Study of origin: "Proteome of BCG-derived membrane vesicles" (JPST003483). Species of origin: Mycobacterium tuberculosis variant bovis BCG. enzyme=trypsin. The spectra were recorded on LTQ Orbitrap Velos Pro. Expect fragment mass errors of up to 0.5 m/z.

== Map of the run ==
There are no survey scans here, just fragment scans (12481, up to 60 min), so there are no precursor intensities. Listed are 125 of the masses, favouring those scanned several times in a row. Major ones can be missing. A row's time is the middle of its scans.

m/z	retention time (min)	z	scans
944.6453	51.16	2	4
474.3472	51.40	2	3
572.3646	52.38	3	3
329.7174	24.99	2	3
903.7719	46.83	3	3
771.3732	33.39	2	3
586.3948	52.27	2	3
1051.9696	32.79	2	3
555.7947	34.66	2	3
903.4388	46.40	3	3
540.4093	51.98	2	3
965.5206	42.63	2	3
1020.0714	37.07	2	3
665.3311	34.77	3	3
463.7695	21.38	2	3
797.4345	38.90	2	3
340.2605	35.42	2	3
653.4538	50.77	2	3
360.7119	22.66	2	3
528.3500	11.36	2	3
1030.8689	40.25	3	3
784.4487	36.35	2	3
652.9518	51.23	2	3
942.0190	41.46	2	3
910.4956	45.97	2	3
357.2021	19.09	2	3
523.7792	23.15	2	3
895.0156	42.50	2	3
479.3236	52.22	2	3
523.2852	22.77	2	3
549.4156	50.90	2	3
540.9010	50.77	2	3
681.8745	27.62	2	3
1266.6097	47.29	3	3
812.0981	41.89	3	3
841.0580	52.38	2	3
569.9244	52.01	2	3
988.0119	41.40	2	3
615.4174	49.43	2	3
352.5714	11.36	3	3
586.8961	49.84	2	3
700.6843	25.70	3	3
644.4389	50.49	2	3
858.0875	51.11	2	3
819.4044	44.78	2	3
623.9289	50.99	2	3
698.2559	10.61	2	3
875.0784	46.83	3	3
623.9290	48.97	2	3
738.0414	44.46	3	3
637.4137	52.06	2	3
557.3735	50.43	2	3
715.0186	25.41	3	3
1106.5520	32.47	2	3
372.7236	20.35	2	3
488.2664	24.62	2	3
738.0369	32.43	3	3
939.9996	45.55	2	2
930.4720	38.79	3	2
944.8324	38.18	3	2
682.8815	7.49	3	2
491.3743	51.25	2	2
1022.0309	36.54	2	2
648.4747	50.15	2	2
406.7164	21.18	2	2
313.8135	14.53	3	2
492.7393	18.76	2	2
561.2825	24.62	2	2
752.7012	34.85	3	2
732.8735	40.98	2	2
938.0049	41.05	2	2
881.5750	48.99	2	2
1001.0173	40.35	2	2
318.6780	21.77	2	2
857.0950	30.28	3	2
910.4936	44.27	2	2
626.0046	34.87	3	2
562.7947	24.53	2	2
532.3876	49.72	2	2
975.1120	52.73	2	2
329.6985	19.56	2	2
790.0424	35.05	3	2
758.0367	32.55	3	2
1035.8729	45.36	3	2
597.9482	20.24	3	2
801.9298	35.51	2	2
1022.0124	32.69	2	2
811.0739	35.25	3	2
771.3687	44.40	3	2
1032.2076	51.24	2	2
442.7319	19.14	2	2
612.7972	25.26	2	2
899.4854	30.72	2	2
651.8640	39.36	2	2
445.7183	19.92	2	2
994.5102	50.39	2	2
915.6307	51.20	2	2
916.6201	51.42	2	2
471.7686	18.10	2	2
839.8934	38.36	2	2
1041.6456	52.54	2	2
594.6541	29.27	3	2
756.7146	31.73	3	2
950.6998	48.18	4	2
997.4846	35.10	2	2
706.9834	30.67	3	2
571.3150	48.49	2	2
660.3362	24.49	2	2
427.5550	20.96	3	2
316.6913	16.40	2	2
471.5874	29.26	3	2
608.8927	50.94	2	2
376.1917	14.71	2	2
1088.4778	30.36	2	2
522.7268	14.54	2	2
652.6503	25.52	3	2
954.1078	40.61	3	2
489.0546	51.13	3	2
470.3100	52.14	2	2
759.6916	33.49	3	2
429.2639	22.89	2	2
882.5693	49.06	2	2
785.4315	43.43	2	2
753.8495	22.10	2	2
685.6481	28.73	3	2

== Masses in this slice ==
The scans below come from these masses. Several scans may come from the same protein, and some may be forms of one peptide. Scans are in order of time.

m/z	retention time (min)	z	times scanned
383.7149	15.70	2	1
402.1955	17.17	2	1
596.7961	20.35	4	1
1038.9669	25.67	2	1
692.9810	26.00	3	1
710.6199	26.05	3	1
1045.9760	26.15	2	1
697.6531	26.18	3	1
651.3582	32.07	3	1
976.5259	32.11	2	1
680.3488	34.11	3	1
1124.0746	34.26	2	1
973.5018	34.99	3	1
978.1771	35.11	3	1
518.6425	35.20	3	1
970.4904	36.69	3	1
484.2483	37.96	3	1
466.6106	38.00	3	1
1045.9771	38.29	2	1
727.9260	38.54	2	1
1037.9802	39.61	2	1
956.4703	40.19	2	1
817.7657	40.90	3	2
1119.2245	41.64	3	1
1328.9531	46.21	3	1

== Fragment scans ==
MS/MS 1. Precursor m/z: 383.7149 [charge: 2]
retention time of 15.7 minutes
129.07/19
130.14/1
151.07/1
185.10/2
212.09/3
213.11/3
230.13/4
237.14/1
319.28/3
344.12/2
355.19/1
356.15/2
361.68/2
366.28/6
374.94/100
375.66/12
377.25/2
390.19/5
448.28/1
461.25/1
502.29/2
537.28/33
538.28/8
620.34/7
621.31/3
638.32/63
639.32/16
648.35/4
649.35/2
Peptide matches: {"KTFASGR": 0.99}
Fragment annotation: 212.09 b2-H2O; 213.11 b2-NH3; 230.13 b2; 319.28 y3; 374.94 precursor-H2O^2; 375.66 precursor-NH3^2; 390.19 y4; 448.28 b4; 537.28 y5; 538.28 y5 13C; 620.34 y6-H2O; 638.32 y6; 639.32 y6 13C

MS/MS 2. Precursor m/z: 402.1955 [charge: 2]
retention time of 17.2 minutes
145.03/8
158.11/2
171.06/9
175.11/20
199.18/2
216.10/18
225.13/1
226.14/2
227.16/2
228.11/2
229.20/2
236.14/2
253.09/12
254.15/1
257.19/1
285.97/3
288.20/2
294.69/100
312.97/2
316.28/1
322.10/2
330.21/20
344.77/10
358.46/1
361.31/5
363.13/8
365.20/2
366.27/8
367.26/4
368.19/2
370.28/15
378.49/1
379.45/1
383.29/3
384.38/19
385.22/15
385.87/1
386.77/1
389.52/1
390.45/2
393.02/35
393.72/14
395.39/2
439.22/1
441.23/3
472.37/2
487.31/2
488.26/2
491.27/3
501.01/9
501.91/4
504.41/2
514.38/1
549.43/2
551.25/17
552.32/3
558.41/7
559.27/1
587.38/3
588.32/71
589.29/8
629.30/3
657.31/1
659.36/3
Peptide matches: {"SGAPQGMR": 0.99}
Fragment annotation: 145.03 b2; 158.11 y1-NH3; 175.11 y1; 216.10 b3; 294.69 y5^2; 330.21 y6^2; 363.13 y3; 393.02 precursor-H2O^2; 441.23 b5; 491.27 y4; 588.32 y5; 589.29 y5 13C; 629.30 b7; 659.36 y6

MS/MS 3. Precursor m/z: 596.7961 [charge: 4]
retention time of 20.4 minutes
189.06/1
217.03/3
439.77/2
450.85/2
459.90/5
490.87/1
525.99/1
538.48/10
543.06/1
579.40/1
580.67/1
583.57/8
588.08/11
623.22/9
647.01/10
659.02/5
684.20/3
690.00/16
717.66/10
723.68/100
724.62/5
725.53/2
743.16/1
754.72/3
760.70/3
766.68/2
Peptide matches: {"SETEAPREPAPVSDEKQTDVAK": 0.90}
Fragment annotation: 217.03 b2; 459.90 y8^2; 583.57 b11^2; 623.22 y17^3; 647.01 y18^3; 659.02 y12^2; 690.00 y19^3 or b19^3; 723.68 y20^3

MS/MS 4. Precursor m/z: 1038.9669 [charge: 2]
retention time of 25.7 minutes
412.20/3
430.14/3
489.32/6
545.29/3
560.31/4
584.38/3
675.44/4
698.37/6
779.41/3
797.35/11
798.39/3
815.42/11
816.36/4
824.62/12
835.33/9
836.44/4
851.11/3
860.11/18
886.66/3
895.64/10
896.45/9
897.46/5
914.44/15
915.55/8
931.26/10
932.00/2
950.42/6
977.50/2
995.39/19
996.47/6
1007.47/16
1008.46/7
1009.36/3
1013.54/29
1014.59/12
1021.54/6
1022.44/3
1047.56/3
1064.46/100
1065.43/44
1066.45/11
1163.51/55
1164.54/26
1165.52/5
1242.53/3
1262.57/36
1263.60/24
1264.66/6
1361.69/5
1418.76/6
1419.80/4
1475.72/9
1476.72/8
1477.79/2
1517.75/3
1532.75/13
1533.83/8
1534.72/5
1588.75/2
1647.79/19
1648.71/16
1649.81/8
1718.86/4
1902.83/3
Peptide matches: {"TDAAADGGGVVVGGDC[+57.0215]DASNLR": 0.99}
Fragment annotation: 412.20 b5-H2O; 430.14 b5; 489.32 y4; 545.29 b6; 560.31 y5; 584.38 b7-H2O; 675.44 y6; 698.37 b9-H2O; 797.35 b10-H2O; 815.42 b10; 816.36 b10 13C; 824.62 y17^2; 835.33 y7; 836.44 y7 13C; 860.11 y18^2; 895.64 y19^2; 914.44 b11; 915.55 b11 13C; 931.26 y20^2; 950.42 y8; 995.39 b12-H2O; 996.47 b12-H2O 13C; 1007.47 y9; 1008.46 y9 13C; 1013.54 b12; 1014.59 b12 13C; 1047.56 y10-NH3; 1064.46 y10; 1065.43 y10 13C; 1163.51 y11; 1164.54 y11 13C; 1242.53 b15; 1262.57 y12; 1263.60 y12 13C; 1361.69 y13; 1418.76 y14; 1419.80 y14 13C; 1475.72 y15; 1476.72 y15 13C; 1517.75 b17; 1532.75 y16; 1533.83 y16 13C; 1588.75 b18; 1647.79 y17; 1648.71 y17 13C; 1718.86 y18; 1902.83 b21

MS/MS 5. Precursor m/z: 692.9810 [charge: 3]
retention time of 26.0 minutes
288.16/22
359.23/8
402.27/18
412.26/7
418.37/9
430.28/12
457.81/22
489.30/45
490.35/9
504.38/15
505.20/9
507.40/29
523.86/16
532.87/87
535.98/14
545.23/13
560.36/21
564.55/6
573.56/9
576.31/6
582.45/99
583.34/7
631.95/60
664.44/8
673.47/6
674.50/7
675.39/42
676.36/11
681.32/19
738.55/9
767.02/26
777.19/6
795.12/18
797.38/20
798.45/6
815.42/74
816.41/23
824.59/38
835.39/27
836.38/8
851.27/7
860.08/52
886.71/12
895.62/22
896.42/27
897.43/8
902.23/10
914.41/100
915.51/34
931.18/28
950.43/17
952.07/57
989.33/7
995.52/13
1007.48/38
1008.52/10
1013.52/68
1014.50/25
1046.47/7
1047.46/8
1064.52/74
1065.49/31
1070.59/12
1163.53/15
Same neutral mass as scan 4, in a different charge state and at about the same time. The peaks in common include scan 4's y7, y8, y9, y10, y11, y17^2, y18^2 and y20^2.
Peptide matches: {"TDAAADGGGVVVGGDC[+57.0215]DASNLR": 0.99}
Fragment annotation: 288.16 b3 or y2; 359.23 b4; 402.27 y3; 412.26 b5-H2O; 418.37 y7^2; 430.28 b5; 457.81 b11^2; 489.30 y4; 490.35 y4 13C; 504.38 y9^2; 507.40 b12^2; 532.87 y10^2; 535.98 b13^2; 545.23 b6; 560.36 y5; 564.55 b14^2; 582.45 y11^2; 631.95 y12^2; 675.39 y6; 676.36 y6 13C; 681.32 y13^2; 738.55 y15^2; 767.02 y16^2; 795.12 b18^2; 797.38 b10-H2O; 798.45 b10-H2O 13C; 815.42 b10; 816.41 b10 13C; 824.59 y17^2; 835.39 y7; 836.38 y7 13C; 860.08 y18^2; 895.62 y19^2 or b20^2; 896.42 b11-H2O; 897.43 b11-H2O 13C; 914.41 b11; 915.51 b11 13C; 931.18 y20^2; 950.43 y8; 952.07 b21^2; 995.52 b12-H2O; 1007.48 y9; 1008.52 y9 13C; 1013.52 b12; 1014.50 b12 13C; 1046.47 y10-H2O; 1047.46 y10-NH3; 1064.52 y10; 1065.49 y10 13C; 1070.59 b13; 1163.53 y11

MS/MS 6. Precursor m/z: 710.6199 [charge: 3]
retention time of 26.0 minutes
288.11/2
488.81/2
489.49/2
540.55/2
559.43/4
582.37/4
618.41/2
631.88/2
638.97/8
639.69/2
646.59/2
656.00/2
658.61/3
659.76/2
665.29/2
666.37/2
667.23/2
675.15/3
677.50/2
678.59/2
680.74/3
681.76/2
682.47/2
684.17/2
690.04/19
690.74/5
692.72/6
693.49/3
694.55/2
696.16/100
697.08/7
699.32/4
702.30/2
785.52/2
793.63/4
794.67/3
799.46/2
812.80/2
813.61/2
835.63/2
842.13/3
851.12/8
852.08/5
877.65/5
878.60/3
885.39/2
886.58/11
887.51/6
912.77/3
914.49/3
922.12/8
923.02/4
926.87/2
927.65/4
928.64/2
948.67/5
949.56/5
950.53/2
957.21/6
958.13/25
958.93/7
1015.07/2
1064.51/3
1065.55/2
Peptide matches: no confident match

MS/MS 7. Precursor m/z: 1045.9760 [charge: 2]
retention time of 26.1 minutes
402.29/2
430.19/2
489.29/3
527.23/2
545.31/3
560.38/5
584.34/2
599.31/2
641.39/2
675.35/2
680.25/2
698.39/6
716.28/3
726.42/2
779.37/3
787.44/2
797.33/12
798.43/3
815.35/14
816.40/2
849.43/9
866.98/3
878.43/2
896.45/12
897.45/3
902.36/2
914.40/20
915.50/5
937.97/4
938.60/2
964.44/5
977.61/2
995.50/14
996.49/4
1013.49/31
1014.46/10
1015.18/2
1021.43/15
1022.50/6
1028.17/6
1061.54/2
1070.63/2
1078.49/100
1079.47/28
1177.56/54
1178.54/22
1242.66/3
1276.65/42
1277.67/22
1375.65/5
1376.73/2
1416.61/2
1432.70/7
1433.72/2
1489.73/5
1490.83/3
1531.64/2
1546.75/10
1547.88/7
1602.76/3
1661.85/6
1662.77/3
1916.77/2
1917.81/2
Against scan 5, the neutral mass is about 14.02 Da heavier. The peaks in common include that scan's b6, b10, b11, b12, b13, y4, y5 and y6. Shifted by that mass: scan 5's y7 to 849.43, y8 to 964.44, y9 to 1021.43, y10 to 1078.49, y11 to 1177.56.
Peptide matches: {"TDAAADGGGVVVGGDC[+71.0371]DASNLR": 0.90}
Fragment annotation: 430.19 b5; 489.29 y4; 527.23 b6-H2O; 545.31 b6; 560.38 y5; 675.35 y6; 698.39 b9-H2O; 716.28 b9; 797.33 b10-H2O; 798.43 b10-H2O 13C; 815.35 b10; 816.40 b10 13C; 849.43 y7; 866.98 y18^2; 896.45 b11-H2O; 914.40 b11; 915.50 b11 13C; 937.97 y20^2; 964.44 y8; 995.50 b12-H2O or y21^2; 1013.49 b12; 1014.46 b12 13C; 1021.43 y9; 1022.50 y9 13C; 1070.63 b13; 1078.49 y10; 1079.47 y10 13C; 1177.56 y11; 1178.54 y11 13C; 1242.66 b15; 1276.65 y12; 1277.67 y12 13C; 1375.65 y13; 1376.73 y13 13C; 1416.61 b16; 1432.70 y14; 1433.72 y14 13C; 1489.73 y15; 1490.83 y15 13C; 1531.64 b17; 1546.75 y16; 1547.88 y16 13C; 1602.76 b18; 1661.85 y17; 1662.77 y17 13C; 1916.77 b21; 1917.81 b21 13C

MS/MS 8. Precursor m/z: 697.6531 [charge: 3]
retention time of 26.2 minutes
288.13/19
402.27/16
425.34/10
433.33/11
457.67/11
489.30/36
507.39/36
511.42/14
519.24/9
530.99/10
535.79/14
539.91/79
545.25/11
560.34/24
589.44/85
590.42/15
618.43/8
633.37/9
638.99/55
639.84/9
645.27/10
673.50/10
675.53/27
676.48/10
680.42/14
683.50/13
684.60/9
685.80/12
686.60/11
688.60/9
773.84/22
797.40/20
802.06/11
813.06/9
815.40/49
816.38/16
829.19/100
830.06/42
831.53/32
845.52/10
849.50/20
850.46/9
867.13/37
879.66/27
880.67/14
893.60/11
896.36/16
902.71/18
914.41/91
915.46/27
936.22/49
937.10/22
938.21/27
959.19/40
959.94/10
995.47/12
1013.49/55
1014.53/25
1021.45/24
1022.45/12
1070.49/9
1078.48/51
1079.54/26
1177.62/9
The same neutral mass as scan 7, in a different charge state and at about the same time. The peaks in common include that scan's y4, y5, y7, y9, y10, y11, y18^2 and y20^2.
Peptide matches: {"TDAAADGGGVVVGGDC[+71.0371]DASNLR": 0.90}
Fragment annotation: 288.13 b3 or y2; 402.27 y3; 425.34 y7^2; 457.67 b11^2; 489.30 y4; 507.39 b12^2; 511.42 y9^2; 535.79 b13^2; 539.91 y10^2; 545.25 b6; 560.34 y5; 589.44 y11^2; 638.99 y12^2; 688.60 y13^2; 773.84 y16^2; 797.40 b10-H2O; 802.06 b18^2; 815.40 b10; 816.38 b10 13C; 831.53 y17^2; 845.52 b19^2; 849.50 y7; 850.46 y7 13C; 867.13 y18^2; 893.60 b20-H2O^2 or y19-H2O^2; 902.71 y19^2 or b20^2; 914.41 b11; 915.46 b11 13C; 938.21 y20^2; 959.19 b21^2; 995.47 y21^2 or b12-H2O; 1013.49 b12; 1014.53 b12 13C; 1021.45 y9; 1022.45 y9 13C; 1070.49 b13; 1078.48 y10; 1079.54 y10 13C; 1177.62 y11

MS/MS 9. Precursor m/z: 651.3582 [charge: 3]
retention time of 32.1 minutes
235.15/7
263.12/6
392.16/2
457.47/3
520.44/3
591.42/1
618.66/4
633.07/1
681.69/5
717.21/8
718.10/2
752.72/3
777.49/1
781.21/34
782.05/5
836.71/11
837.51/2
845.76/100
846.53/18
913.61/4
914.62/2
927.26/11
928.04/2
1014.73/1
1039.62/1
Peptide matches: {"VYEGAAPHLTPVTLELGGK": 0.99}
Fragment annotation: 235.15 a2; 263.12 b2; 392.16 b3; 457.47 y9^2; 591.42 b6; 681.69 y13^2; 717.21 y14^2; 752.72 y15^2; 781.21 y16^2; 836.71 y17-H2O^2; 845.76 y17^2; 913.61 y9; 914.62 y9 13C; 927.26 y18^2; 1014.73 y10; 1039.62 b10

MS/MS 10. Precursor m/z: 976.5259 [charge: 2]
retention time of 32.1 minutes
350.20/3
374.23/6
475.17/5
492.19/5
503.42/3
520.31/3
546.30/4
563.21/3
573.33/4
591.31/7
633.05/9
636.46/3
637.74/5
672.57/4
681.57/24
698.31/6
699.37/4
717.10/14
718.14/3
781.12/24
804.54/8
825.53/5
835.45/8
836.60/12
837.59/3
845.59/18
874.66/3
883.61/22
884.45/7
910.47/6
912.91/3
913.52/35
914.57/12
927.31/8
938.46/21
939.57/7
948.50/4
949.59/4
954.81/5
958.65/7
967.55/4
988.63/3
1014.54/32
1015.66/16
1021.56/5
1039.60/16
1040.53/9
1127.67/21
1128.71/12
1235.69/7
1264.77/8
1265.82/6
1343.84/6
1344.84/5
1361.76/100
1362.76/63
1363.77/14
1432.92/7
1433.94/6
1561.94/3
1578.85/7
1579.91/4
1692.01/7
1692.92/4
Same neutral mass as scan 9, in a different charge state and at about the same time. Recurring here: scan 9's b10, y9, y10, y13^2, y14^2, y16^2, y17^2 and y18^2.
Peptide matches: {"VYEGAAPHLTPVTLELGGK": 0.99}
Fragment annotation: 492.19 a5; 520.31 b5; 563.21 a6; 573.33 b6-H2O; 591.31 b6; 633.05 y12^2; 681.57 y13^2; 717.10 y14^2; 781.12 y16^2; 825.53 b8; 836.60 y17-H2O^2; 845.59 y17^2; 910.47 a9; 913.52 y9; 914.57 y9 13C; 927.31 y18^2; 938.46 b9; 939.57 b9 13C; 967.55 precursor-H2O^2; 1014.54 y10; 1015.66 y10 13C; 1021.56 b10-H2O; 1039.60 b10; 1040.53 b10 13C; 1127.67 y11; 1128.71 y11 13C; 1235.69 b12; 1264.77 y12; 1265.82 y12 13C; 1343.84 y13-H2O; 1361.76 y13; 1362.76 y13 13C; 1432.92 y14; 1433.94 y14 13C; 1578.85 b15; 1579.91 b15 13C; 1692.01 b16; 1692.92 b16 13C

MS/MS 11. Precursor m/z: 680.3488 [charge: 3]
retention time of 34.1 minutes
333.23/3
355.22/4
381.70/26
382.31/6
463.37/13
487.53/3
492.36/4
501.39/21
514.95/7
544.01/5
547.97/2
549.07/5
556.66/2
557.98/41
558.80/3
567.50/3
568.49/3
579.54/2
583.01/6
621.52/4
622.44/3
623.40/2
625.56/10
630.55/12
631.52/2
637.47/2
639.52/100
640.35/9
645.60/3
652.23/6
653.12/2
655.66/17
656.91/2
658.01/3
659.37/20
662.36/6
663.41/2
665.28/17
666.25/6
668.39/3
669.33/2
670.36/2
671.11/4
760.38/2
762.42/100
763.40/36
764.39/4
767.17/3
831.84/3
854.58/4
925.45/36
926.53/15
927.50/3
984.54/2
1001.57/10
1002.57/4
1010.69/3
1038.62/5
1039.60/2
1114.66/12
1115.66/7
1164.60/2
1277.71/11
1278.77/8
Peptide matches: {"PTRPDLSSFIYPPYTER": 0.99}
Fragment annotation: 333.23 y5^2; 355.22 b3; 381.70 y6^2; 463.37 y7^2; 501.39 b9^2; 557.98 b10^2; 630.55 b11-H2O^2; 639.52 b11^2; 662.36 b6-H2O; 665.28 y5; 666.25 y5 13C; 762.42 y6; 763.40 y6 13C; 854.58 b8; 925.45 y7; 926.53 y7 13C; 984.54 b9-NH3; 1001.57 b9; 1002.57 b9 13C; 1038.62 y8; 1039.60 y8 13C; 1114.66 b10; 1115.66 b10 13C; 1277.71 b11; 1278.77 b11 13C

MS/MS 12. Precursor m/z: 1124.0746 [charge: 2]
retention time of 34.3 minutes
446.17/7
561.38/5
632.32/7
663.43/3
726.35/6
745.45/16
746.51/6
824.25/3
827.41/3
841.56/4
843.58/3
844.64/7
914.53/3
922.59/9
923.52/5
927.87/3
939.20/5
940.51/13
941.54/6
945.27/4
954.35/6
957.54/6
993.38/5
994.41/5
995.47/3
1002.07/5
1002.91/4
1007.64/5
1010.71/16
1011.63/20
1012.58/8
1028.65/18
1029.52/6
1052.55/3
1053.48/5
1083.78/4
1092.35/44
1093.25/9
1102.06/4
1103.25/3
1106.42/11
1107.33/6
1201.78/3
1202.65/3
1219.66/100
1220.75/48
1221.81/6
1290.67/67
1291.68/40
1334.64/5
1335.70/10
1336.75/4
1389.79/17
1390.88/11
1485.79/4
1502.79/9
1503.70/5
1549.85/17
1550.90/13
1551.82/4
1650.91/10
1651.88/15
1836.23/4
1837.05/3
Peptide matches: {"LLNAGQTC[+57.0215]VAPDYVLADATVR": 0.99}
Fragment annotation: 446.17 y4; 561.38 y5; 632.32 y6; 745.45 y7; 746.51 y7 13C; 841.56 b8-NH3; 844.64 y8; 940.51 b9-NH3; 941.54 b9-NH3 13C; 957.54 b9; 1002.07 y19-H2O^2; 1007.64 y9; 1028.65 b10; 1029.52 b10 13C; 1201.78 y11-H2O; 1202.65 y11-NH3; 1219.66 y11; 1220.75 y11 13C; 1290.67 y12; 1291.68 y12 13C; 1389.79 y13; 1390.88 y13 13C; 1485.79 b14-NH3; 1502.79 b14; 1503.70 b14 13C; 1549.85 y14; 1550.90 y14 13C; 1650.91 y15

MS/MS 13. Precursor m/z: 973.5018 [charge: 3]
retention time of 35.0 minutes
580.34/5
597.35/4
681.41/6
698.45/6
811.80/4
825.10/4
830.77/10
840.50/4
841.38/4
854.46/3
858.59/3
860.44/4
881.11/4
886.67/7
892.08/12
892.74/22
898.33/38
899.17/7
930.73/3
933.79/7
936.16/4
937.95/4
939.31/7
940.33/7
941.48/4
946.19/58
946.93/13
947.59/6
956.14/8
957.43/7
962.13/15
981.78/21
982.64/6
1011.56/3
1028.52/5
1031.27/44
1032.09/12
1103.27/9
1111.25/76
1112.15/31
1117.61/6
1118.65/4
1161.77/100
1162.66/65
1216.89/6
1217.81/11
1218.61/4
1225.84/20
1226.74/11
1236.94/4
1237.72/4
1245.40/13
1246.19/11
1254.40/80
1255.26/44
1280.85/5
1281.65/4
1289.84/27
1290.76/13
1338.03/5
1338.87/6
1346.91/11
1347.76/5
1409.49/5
Peptide matches: {"LLNAGQTC[+57.0215]VAPDYVLADATVRDELVSK": 0.90}
Fragment annotation: 580.34 b6-NH3; 597.35 b6; 681.41 b7-NH3; 698.45 b7; 858.59 b8; 898.33 y25^3; 946.19 y17^2; 957.43 b9; 981.78 y18^2; 1011.56 b10-NH3; 1031.27 y19^2; 1111.25 y20^2; 1117.61 y10; 1118.65 y10 13C; 1161.77 y21^2; 1225.84 y22^2; 1245.40 y23-H2O^2; 1254.40 y23^2; 1289.84 y24^2; 1346.91 y25^2

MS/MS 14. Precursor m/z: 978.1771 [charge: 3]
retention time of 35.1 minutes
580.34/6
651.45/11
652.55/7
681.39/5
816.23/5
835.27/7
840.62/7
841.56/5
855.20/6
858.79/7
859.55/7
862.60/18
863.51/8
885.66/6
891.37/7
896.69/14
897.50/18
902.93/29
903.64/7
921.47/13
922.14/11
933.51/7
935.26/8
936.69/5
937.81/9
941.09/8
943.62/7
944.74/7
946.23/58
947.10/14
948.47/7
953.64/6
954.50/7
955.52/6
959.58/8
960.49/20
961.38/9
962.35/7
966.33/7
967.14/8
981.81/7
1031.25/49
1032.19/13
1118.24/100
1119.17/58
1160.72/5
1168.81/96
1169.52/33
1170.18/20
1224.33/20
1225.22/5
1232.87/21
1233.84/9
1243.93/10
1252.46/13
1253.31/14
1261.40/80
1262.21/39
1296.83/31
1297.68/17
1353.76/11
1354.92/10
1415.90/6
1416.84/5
Relative to scan 13, this peptide measures about 14.03 Da heavier. The peaks in common include scan 13's y17^2, y18^2 and y19^2. Shifted by that mass, divided by the ion's charge: that scan's y20^2 to 1118.24, y21^2 to 1168.81, y23^2 to 1261.40, y24^2 to 1296.83, y25^2 to 1353.76.
Peptide matches: {"LLNAGQTC[+71.0371]VAPDYVLADATVRDELVSK": 0.90}
Fragment annotation: 580.34 b6-NH3; 681.39 b7-NH3; 897.50 y16^2; 902.93 y25^3; 946.23 y17^2; 954.50 b9-NH3; 981.81 y18^2; 1031.25 y19^2; 1118.24 y20^2; 1168.81 y21^2; 1232.87 y22^2 or y11; 1243.93 b23^2; 1261.40 y23^2; 1296.83 y24^2; 1353.76 y25^2

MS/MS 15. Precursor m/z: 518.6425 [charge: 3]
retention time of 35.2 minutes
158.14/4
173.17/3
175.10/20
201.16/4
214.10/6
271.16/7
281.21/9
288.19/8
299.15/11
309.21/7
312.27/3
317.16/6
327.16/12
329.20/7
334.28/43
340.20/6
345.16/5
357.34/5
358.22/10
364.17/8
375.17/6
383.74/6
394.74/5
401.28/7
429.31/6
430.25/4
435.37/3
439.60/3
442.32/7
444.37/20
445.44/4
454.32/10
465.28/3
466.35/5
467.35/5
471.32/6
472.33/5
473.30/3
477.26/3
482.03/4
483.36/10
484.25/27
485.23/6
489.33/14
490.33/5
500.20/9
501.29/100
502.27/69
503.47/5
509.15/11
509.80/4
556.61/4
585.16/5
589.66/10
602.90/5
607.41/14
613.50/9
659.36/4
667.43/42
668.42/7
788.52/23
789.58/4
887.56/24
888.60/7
Peptide matches: {"RYLLLEVPQLPGR": 0.95}
Fragment annotation: 158.14 y1-NH3; 175.10 y1; 329.20 y3; 334.28 y6^2; 383.74 y7^2; 394.74 b6^2; 442.32 y4; 444.37 b7^2; 613.50 b10^2; 659.36 b5; 667.43 y6; 668.42 y6 13C; 788.52 b6; 789.58 b6 13C; 887.56 b7; 888.60 b7 13C

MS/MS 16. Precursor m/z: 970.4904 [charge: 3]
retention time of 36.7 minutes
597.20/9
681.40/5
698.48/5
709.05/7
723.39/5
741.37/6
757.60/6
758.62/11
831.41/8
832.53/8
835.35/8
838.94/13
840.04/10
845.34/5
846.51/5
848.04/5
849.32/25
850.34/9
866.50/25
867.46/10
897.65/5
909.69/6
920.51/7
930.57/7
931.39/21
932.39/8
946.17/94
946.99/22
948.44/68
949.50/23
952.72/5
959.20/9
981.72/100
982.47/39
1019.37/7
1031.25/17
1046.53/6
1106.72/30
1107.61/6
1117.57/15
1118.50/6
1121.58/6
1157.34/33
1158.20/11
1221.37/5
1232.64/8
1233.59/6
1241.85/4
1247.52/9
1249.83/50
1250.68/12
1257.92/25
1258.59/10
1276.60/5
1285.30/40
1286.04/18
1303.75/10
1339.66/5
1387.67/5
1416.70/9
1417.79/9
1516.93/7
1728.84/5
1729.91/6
Compared with scan 13, the neutral mass is about 9.03 Da lighter. Shared peaks include that scan's b6, b7, y10, y17^2, y18^2 and y19^2. Moved by the same mass, divided by the ion's charge: scan 13's b8 to 849.32, b9 to 948.44, y20^2 to 1106.72, y21^2 to 1157.34, y22^2 to 1221.37.
Peptide matches: {"LLNAGQTC[+47.9847]VAPDYVLADATVRDELVSK": 0.90}
Fragment annotation: 597.20 b6; 681.40 b7-NH3; 698.48 b7; 709.05 y13^2; 758.62 y14^2; 846.51 y7; 849.32 b8; 850.34 b8 13C; 897.65 y16^2; 920.51 a9; 931.39 b9-NH3; 946.17 y17^2; 948.44 b9; 949.50 b9 13C; 981.72 y18^2; 1019.37 b10; 1031.25 y19^2; 1046.53 y9; 1106.72 y20^2; 1117.57 y10; 1118.50 y10 13C; 1157.34 y21^2; 1221.37 y22^2; 1249.83 y23^2; 1285.30 y24^2; 1303.75 y12; 1416.70 y13; 1417.79 y13 13C

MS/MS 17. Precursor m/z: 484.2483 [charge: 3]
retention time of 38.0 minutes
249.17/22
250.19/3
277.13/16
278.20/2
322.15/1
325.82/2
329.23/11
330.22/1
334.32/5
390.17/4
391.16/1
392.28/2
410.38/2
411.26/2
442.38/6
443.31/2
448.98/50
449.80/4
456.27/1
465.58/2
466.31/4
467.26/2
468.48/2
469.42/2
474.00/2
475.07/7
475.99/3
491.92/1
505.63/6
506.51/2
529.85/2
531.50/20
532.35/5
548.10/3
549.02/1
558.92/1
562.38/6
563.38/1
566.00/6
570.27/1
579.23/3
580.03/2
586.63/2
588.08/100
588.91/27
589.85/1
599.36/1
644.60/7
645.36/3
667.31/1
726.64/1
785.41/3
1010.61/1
Relative to scan 15, this peptide measures about 103.18 Da lighter. The peaks in common include scan 15's y3, y4 and y6^2.
Peptide matches: {"YLLLEVPQLPGR + an iron(III) ion in place of three protons (+52.911 Da) (site open)": 0.90}
Fragment annotation: 249.17 a2; 277.13 b2; 329.23 y3; 334.32 y6^2; 390.17 b3; 391.16 b3 13C; 442.38 y4; 443.31 y4 13C; 531.50 y9^2; 588.08 y10^2; 644.60 y11^2

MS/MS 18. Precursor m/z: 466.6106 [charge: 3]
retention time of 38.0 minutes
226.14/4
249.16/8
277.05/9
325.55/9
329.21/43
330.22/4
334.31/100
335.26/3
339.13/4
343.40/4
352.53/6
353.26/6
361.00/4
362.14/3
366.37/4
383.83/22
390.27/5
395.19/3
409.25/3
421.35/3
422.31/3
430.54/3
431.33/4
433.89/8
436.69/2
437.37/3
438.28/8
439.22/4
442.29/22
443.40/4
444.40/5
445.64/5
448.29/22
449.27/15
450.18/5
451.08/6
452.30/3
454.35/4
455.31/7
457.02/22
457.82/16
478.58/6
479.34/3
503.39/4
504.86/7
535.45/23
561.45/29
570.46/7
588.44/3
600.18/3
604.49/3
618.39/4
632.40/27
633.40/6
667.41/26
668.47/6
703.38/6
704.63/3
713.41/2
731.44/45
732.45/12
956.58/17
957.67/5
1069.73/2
Against scan 17, this peptide measures about 52.91 Da lighter. Recurring here: scan 17's b2, b3, y3, y4 and y6^2. Moved by the same mass, divided by the ion's charge: scan 17's y9^2 to 504.86, y10^2 to 561.45.
Peptide matches: {"YLLLEVPQLPGR": 0.99}
Fragment annotation: 249.16 a2; 277.05 b2; 329.21 y3; 334.31 y6^2; 366.37 b6^2; 383.83 y7^2; 390.27 b3; 442.29 y4; 443.40 y4 13C; 448.29 y8^2; 503.39 b4; 504.86 y9^2; 535.45 b9^2; 561.45 y10^2; 570.46 y5; 632.40 b5; 633.40 b5 13C; 667.41 y6; 668.47 y6 13C; 713.41 b6-H2O; 731.44 b6; 732.45 b6 13C; 956.58 b8; 957.67 b8 13C; 1069.73 b9

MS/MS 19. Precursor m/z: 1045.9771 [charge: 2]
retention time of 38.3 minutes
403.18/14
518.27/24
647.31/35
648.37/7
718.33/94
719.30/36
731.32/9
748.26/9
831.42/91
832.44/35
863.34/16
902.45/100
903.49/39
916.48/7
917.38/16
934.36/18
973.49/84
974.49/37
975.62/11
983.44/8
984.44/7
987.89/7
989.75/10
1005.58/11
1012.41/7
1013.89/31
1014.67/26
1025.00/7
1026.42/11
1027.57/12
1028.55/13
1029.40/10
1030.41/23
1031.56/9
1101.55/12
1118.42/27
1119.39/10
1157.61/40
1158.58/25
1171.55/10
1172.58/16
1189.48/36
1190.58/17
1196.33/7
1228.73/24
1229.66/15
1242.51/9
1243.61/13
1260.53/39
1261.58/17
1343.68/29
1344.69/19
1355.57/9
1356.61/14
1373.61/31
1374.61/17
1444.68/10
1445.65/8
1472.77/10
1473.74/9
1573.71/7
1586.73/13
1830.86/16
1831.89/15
Peptide matches: {"LM[+15.9949]DENEDAIAAALAEDLDR": 0.99}
Fragment annotation: 403.18 y3; 518.27 y4; 647.31 y5; 648.37 y5 13C; 718.33 y6; 719.30 y6 13C; 731.32 b6-NH3; 748.26 b6; 831.42 y7; 832.44 y7 13C; 863.34 b7; 902.45 y8; 903.49 y8 13C; 917.38 b8-NH3; 934.36 b8; 973.49 y9; 974.49 y9 13C; 989.75 y18^2; 1026.42 y10-H2O; 1027.57 y10-NH3; 1030.41 b9-NH3; 1031.56 b9-NH3 13C; 1118.42 b10; 1119.39 b10 13C; 1157.61 y11; 1158.58 y11 13C; 1171.55 b11-H2O; 1189.48 b11; 1190.58 b11 13C; 1228.73 y12; 1229.66 y12 13C; 1242.51 b12-H2O; 1243.61 b12-NH3; 1260.53 b12; 1261.58 b12 13C; 1343.68 y13; 1344.69 y13 13C; 1355.57 b13-H2O; 1356.61 b13-NH3; 1373.61 b13; 1374.61 b13 13C; 1444.68 b14; 1445.65 b14 13C; 1472.77 y14; 1473.74 y14 13C; 1573.71 b15; 1586.73 y15; 1830.86 y17; 1831.89 y17 13C

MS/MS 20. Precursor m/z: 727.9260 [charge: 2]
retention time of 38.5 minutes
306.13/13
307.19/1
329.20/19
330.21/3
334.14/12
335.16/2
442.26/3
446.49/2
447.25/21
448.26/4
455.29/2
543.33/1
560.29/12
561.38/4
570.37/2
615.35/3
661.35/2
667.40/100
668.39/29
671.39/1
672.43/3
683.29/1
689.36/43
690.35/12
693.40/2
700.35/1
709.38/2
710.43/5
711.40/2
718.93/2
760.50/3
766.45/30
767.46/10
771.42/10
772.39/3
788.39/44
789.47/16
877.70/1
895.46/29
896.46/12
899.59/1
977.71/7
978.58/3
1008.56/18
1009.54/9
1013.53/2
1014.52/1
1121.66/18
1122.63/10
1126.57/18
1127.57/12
Against scan 18, this peptide measures about 57.03 Da heavier. Recurring here: scan 18's y3, y4 and y6. Moved by the same mass: that scan's b2 to 334.14, b3 to 447.25, b4 to 560.29, b5 to 689.36, b6 to 788.39.
Peptide matches: {"[+57.0215]-YLLLEVPQLPGR": 0.70}
Fragment annotation: 306.13 a2; 329.20 y3; 334.14 b2; 442.26 y4; 447.25 b3; 560.29 b4; 667.40 y6; 668.39 y6 13C; 671.39 b5-H2O; 672.43 b5-NH3; 689.36 b5; 690.35 b5 13C; 760.50 a6; 766.45 y7; 767.46 y7 13C; 788.39 b6; 789.47 b6 13C; 895.46 y8; 896.46 y8 13C; 1008.56 y9; 1009.54 y9 13C; 1013.53 b8; 1014.52 b8 13C; 1121.66 y10; 1122.63 y10 13C; 1126.57 b9; 1127.57 b9 13C

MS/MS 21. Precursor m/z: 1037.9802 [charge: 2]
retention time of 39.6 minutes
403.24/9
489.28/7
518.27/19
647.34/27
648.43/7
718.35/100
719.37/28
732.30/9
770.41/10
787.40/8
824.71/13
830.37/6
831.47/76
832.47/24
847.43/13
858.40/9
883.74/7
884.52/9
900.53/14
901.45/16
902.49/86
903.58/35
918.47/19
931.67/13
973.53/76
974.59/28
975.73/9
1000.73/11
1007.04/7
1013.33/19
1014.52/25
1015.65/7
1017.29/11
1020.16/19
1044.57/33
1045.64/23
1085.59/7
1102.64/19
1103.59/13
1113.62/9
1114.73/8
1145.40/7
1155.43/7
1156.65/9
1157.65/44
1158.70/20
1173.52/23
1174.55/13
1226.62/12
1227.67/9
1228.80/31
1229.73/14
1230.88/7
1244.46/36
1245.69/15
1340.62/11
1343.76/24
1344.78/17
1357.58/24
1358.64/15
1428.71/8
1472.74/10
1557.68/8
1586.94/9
Relative to scan 19, the neutral mass is about 15.99 Da lighter. Recurring here: that scan's y7, y8, y9, y11, y12, y13, y14 and y15. Moved by the same mass: that scan's b6 to 732.30, b7 to 847.43, b8 to 918.47, b10 to 1102.64, b11 to 1173.52.
Peptide matches: {"LMDENEDAIAAALAEDLDR": 0.99}
Fragment annotation: 403.24 y3; 489.28 b4; 518.27 y4; 647.34 y5; 648.43 y5 13C; 718.35 y6; 719.37 y6 13C; 732.30 b6; 830.37 b7-NH3; 831.47 y7; 832.47 y7 13C; 847.43 b7; 858.40 y16^2; 884.52 y8-H2O; 901.45 b8-NH3; 902.49 y8; 903.58 y8 13C; 918.47 b8; 973.53 y9; 974.59 y9 13C; 1014.52 b9-NH3; 1015.65 b9-NH3 13C; 1044.57 y10; 1045.64 y10 13C; 1085.59 b10-NH3; 1102.64 b10; 1103.59 b10 13C; 1155.43 b11-H2O; 1157.65 y11; 1158.70 y11 13C; 1173.52 b11; 1174.55 b11 13C; 1226.62 b12-H2O; 1227.67 b12-H2O 13C; 1228.80 y12; 1229.73 y12 13C; 1244.46 b12; 1340.62 b13-NH3; 1343.76 y13; 1344.78 y13 13C; 1357.58 b13; 1358.64 b13 13C; 1428.71 b14; 1472.74 y14; 1557.68 b15; 1586.94 y15

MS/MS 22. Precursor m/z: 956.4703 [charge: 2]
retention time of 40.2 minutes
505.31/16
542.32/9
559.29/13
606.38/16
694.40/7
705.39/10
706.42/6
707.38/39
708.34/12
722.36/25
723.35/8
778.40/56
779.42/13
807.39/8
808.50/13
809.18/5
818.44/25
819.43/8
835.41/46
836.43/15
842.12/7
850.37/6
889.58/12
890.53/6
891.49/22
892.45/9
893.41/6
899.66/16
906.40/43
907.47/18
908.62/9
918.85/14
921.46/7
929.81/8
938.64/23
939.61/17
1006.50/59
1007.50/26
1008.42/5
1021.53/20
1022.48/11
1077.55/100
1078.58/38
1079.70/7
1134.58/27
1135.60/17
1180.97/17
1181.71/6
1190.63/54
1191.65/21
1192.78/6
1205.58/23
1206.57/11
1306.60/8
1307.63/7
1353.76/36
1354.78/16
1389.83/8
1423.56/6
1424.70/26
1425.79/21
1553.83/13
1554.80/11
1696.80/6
Peptide matches: {"NPFEAYLADIATTSAEAK": 0.99}
Fragment annotation: 505.31 y5; 542.32 b5-NH3; 559.29 b5; 606.38 y6; 694.40 a6; 705.39 b6-NH3; 706.42 b6-NH3 13C; 707.38 y7; 708.34 y7 13C; 722.36 b6; 723.35 b6 13C; 778.40 y8; 779.42 y8 13C; 807.39 a7; 818.44 b7-NH3; 819.43 b7-NH3 13C; 835.41 b7; 836.43 b7 13C; 842.12 y16-H2O^2; 891.49 y9; 892.45 y9 13C; 899.66 y17^2; 906.40 b8; 907.47 b8 13C; 1006.50 y10; 1007.50 y10 13C; 1021.53 b9; 1022.48 b9 13C; 1077.55 y11; 1078.58 y11 13C; 1134.58 b10; 1135.60 b10 13C; 1190.63 y12; 1191.65 y12 13C; 1205.58 b11; 1206.57 b11 13C; 1306.60 b12; 1307.63 b12 13C; 1353.76 y13; 1354.78 y13 13C; 1424.70 y14; 1425.79 y14 13C; 1553.83 y15; 1554.80 y15 13C

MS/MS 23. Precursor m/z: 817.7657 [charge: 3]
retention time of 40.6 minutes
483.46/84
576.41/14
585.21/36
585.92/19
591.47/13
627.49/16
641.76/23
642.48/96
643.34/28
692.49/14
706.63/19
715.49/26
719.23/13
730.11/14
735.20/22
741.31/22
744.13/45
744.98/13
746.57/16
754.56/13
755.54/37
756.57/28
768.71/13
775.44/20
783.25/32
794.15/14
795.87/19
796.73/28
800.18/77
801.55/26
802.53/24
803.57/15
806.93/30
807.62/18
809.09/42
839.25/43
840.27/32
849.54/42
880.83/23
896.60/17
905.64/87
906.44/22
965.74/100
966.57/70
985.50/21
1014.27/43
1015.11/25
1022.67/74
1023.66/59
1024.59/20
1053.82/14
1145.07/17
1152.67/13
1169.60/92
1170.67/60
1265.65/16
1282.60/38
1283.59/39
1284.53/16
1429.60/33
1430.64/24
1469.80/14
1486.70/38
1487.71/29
Peptide matches: {"PDPDGPLM[+15.9949]SNEIFGPILPVVTVK": 0.99}
Fragment annotation: 483.46 y9^2; 576.41 b11-H2O^2 or y11-H2O^2; 585.21 b11^2 or y11^2; 641.76 b12^2 or y12^2; 642.48 y6; 643.34 y6 13C; 692.49 b7; 706.63 y13^2 or b13-H2O^2; 715.49 b13^2; 744.13 b14^2; 755.54 y7; 806.93 y15^2; 839.25 b8; 880.83 y16^2; 896.60 b17-H2O^2; 905.64 b17^2; 965.74 y9; 966.57 y9 13C; 985.50 y18^2; 1014.27 y19^2; 1022.67 y10; 1023.66 y10 13C; 1169.60 b11 or y11; 1282.60 b12; 1429.60 b13; 1430.64 b13 13C; 1486.70 b14; 1487.71 b14 13C

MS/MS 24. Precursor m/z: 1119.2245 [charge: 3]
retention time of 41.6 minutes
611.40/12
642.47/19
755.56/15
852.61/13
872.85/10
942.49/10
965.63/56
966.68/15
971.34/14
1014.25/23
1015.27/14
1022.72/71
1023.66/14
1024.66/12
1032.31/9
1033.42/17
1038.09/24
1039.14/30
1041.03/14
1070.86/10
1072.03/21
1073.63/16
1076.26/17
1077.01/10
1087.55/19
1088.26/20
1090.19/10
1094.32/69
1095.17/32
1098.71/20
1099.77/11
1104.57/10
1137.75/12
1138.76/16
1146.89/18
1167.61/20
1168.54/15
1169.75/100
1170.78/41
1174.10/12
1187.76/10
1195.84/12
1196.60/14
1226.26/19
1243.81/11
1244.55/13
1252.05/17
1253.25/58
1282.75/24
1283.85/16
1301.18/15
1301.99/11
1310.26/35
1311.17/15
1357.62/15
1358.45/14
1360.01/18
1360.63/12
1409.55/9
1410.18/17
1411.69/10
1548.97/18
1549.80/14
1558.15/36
Peptide matches: {"IQPTVVVDPDPDGPLM[+15.9949]SNEIFGPILPVVTVK + an iron(III) ion in place of three protons (+52.911 Da) (site open)": 0.40}
Fragment annotation: 642.47 y6; 755.56 y7; 852.61 b8; 872.85 b16^2; 965.63 y9; 966.68 y9 13C; 1014.25 y19^2; 1022.72 y10; 1023.66 y10 13C; 1094.32 b20^2; 1146.89 y21^2; 1167.61 b21^2; 1169.75 y11; 1170.78 y11 13C; 1244.55 b23^2; 1282.75 y12; 1283.85 y12 13C; 1301.18 b24^2 or y24-H2O^2; 1310.26 y24^2; 1357.62 b25^2; 1360.01 y25^2; 1409.55 y26^2; 1558.15 y29^2

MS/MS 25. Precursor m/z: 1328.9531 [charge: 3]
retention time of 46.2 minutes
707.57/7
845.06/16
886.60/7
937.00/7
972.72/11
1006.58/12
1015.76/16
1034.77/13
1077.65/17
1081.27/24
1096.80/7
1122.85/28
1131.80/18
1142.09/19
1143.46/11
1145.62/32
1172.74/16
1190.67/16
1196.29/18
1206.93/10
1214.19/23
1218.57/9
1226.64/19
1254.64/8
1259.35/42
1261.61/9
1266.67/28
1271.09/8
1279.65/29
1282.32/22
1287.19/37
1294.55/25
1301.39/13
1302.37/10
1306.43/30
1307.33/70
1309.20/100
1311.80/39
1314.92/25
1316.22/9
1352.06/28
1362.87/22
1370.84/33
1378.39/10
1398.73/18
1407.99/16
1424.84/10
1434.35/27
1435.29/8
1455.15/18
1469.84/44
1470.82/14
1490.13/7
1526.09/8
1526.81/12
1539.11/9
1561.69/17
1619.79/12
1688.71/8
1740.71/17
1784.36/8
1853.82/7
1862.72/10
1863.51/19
Relative to scan 22, this peptide measures about 2072.91 Da heavier. The peaks in common include scan 22's y7, y10, y11, y12 and y14.
Peptide matches: {"LM[+15.9949]DENEDAIAAALAEDLDRN[+0.9840]PFEAYLADIATTSAEAK": 0.85}
Fragment annotation: 707.57 y7; 1006.58 y10; 1077.65 y11; 1143.46 b21^2; 1190.67 y12; 1206.93 y22^2; 1271.09 y23^2; 1306.43 y24^2; 1424.84 y14; 1434.35 y27^2; 1455.15 b26^2; 1469.84 y28^2; 1490.13 b27^2; 1526.09 y29^2; 1561.69 y30^2; 1619.79 y31^2; 1688.71 b16; 1740.71 b32^2 or y33^2; 1784.36 b33^2; 1853.82 y35-H2O^2; 1862.72 y35^2

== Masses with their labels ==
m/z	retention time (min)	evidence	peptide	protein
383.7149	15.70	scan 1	KTFASGR	calB
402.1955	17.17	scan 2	SGAPQGMR	calB
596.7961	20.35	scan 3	SETEAPREPAPVSDEKQTDVAK	calB
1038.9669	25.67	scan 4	TDAAADGGGVVVGGDC[+57.0215]DASNLR	calB
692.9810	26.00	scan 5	TDAAADGGGVVVGGDC[+57.0215]DASNLR	calB
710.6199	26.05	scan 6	unknown	-
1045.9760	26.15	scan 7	TDAAADGGGVVVGGDC[+71.0371]DASNLR	calB
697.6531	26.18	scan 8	TDAAADGGGVVVGGDC[+71.0371]DASNLR	calB
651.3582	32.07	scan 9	VYEGAAPHLTPVTLELGGK	calB
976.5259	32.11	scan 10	VYEGAAPHLTPVTLELGGK	calB
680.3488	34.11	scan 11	PTRPDLSSFIYPPYTER	calB
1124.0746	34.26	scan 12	LLNAGQTC[+57.0215]VAPDYVLADATVR	calB
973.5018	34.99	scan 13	LLNAGQTC[+57.0215]VAPDYVLADATVRDELVSK	calB
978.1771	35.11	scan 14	LLNAGQTC[+71.0371]VAPDYVLADATVRDELVSK	calB
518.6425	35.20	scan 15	RYLLLEVPQLPGR	calB
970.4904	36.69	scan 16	LLNAGQTC[+47.9847]VAPDYVLADATVRDELVSK	calB
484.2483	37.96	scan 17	YLLLEVPQLPGR with an iron(III) ion in place of three protons (+52.911 Da) (unlocalised)	calB
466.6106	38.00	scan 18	YLLLEVPQLPGR	calB
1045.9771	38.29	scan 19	LM[+15.9949]DENEDAIAAALAEDLDR	calB
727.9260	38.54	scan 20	[+57.0215]-YLLLEVPQLPGR (uncertain)	calB, if the peptide is right
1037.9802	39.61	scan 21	LMDENEDAIAAALAEDLDR	calB
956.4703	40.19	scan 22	NPFEAYLADIATTSAEAK	calB
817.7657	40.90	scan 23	PDPDGPLM[+15.9949]SNEIFGPILPVVTVK	calB
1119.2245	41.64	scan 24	IQPTVVVDPDPDGPLM[+15.9949]SNEIFGPILPVVTVK plus an iron(III) ion in place of three protons (+52.911 Da), site not determined (only a guess)	calB, if the peptide is right
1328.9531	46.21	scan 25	LM[+15.9949]DENEDAIAAALAEDLDRN[+0.9840]PFEAYLADIATTSAEAK	calB

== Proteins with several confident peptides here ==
- Scans 1, 2, 3, 4, 5, 7, 8, 9, 10, 11, 12, 13, 14, 15, 16, 17, 18, 19, 21, 22, 23 and 25: 14 peptides of Aldehyde dehydrogenase (calB, A0A0U0QLZ5). These scans cover residues 29-50, 57-63, 80-116, 129-141, 240-258, 281-307, 317-324, 343-364, 373-395 and 481-497 of its 506 residues. Scans 20 and 24 may belong here too.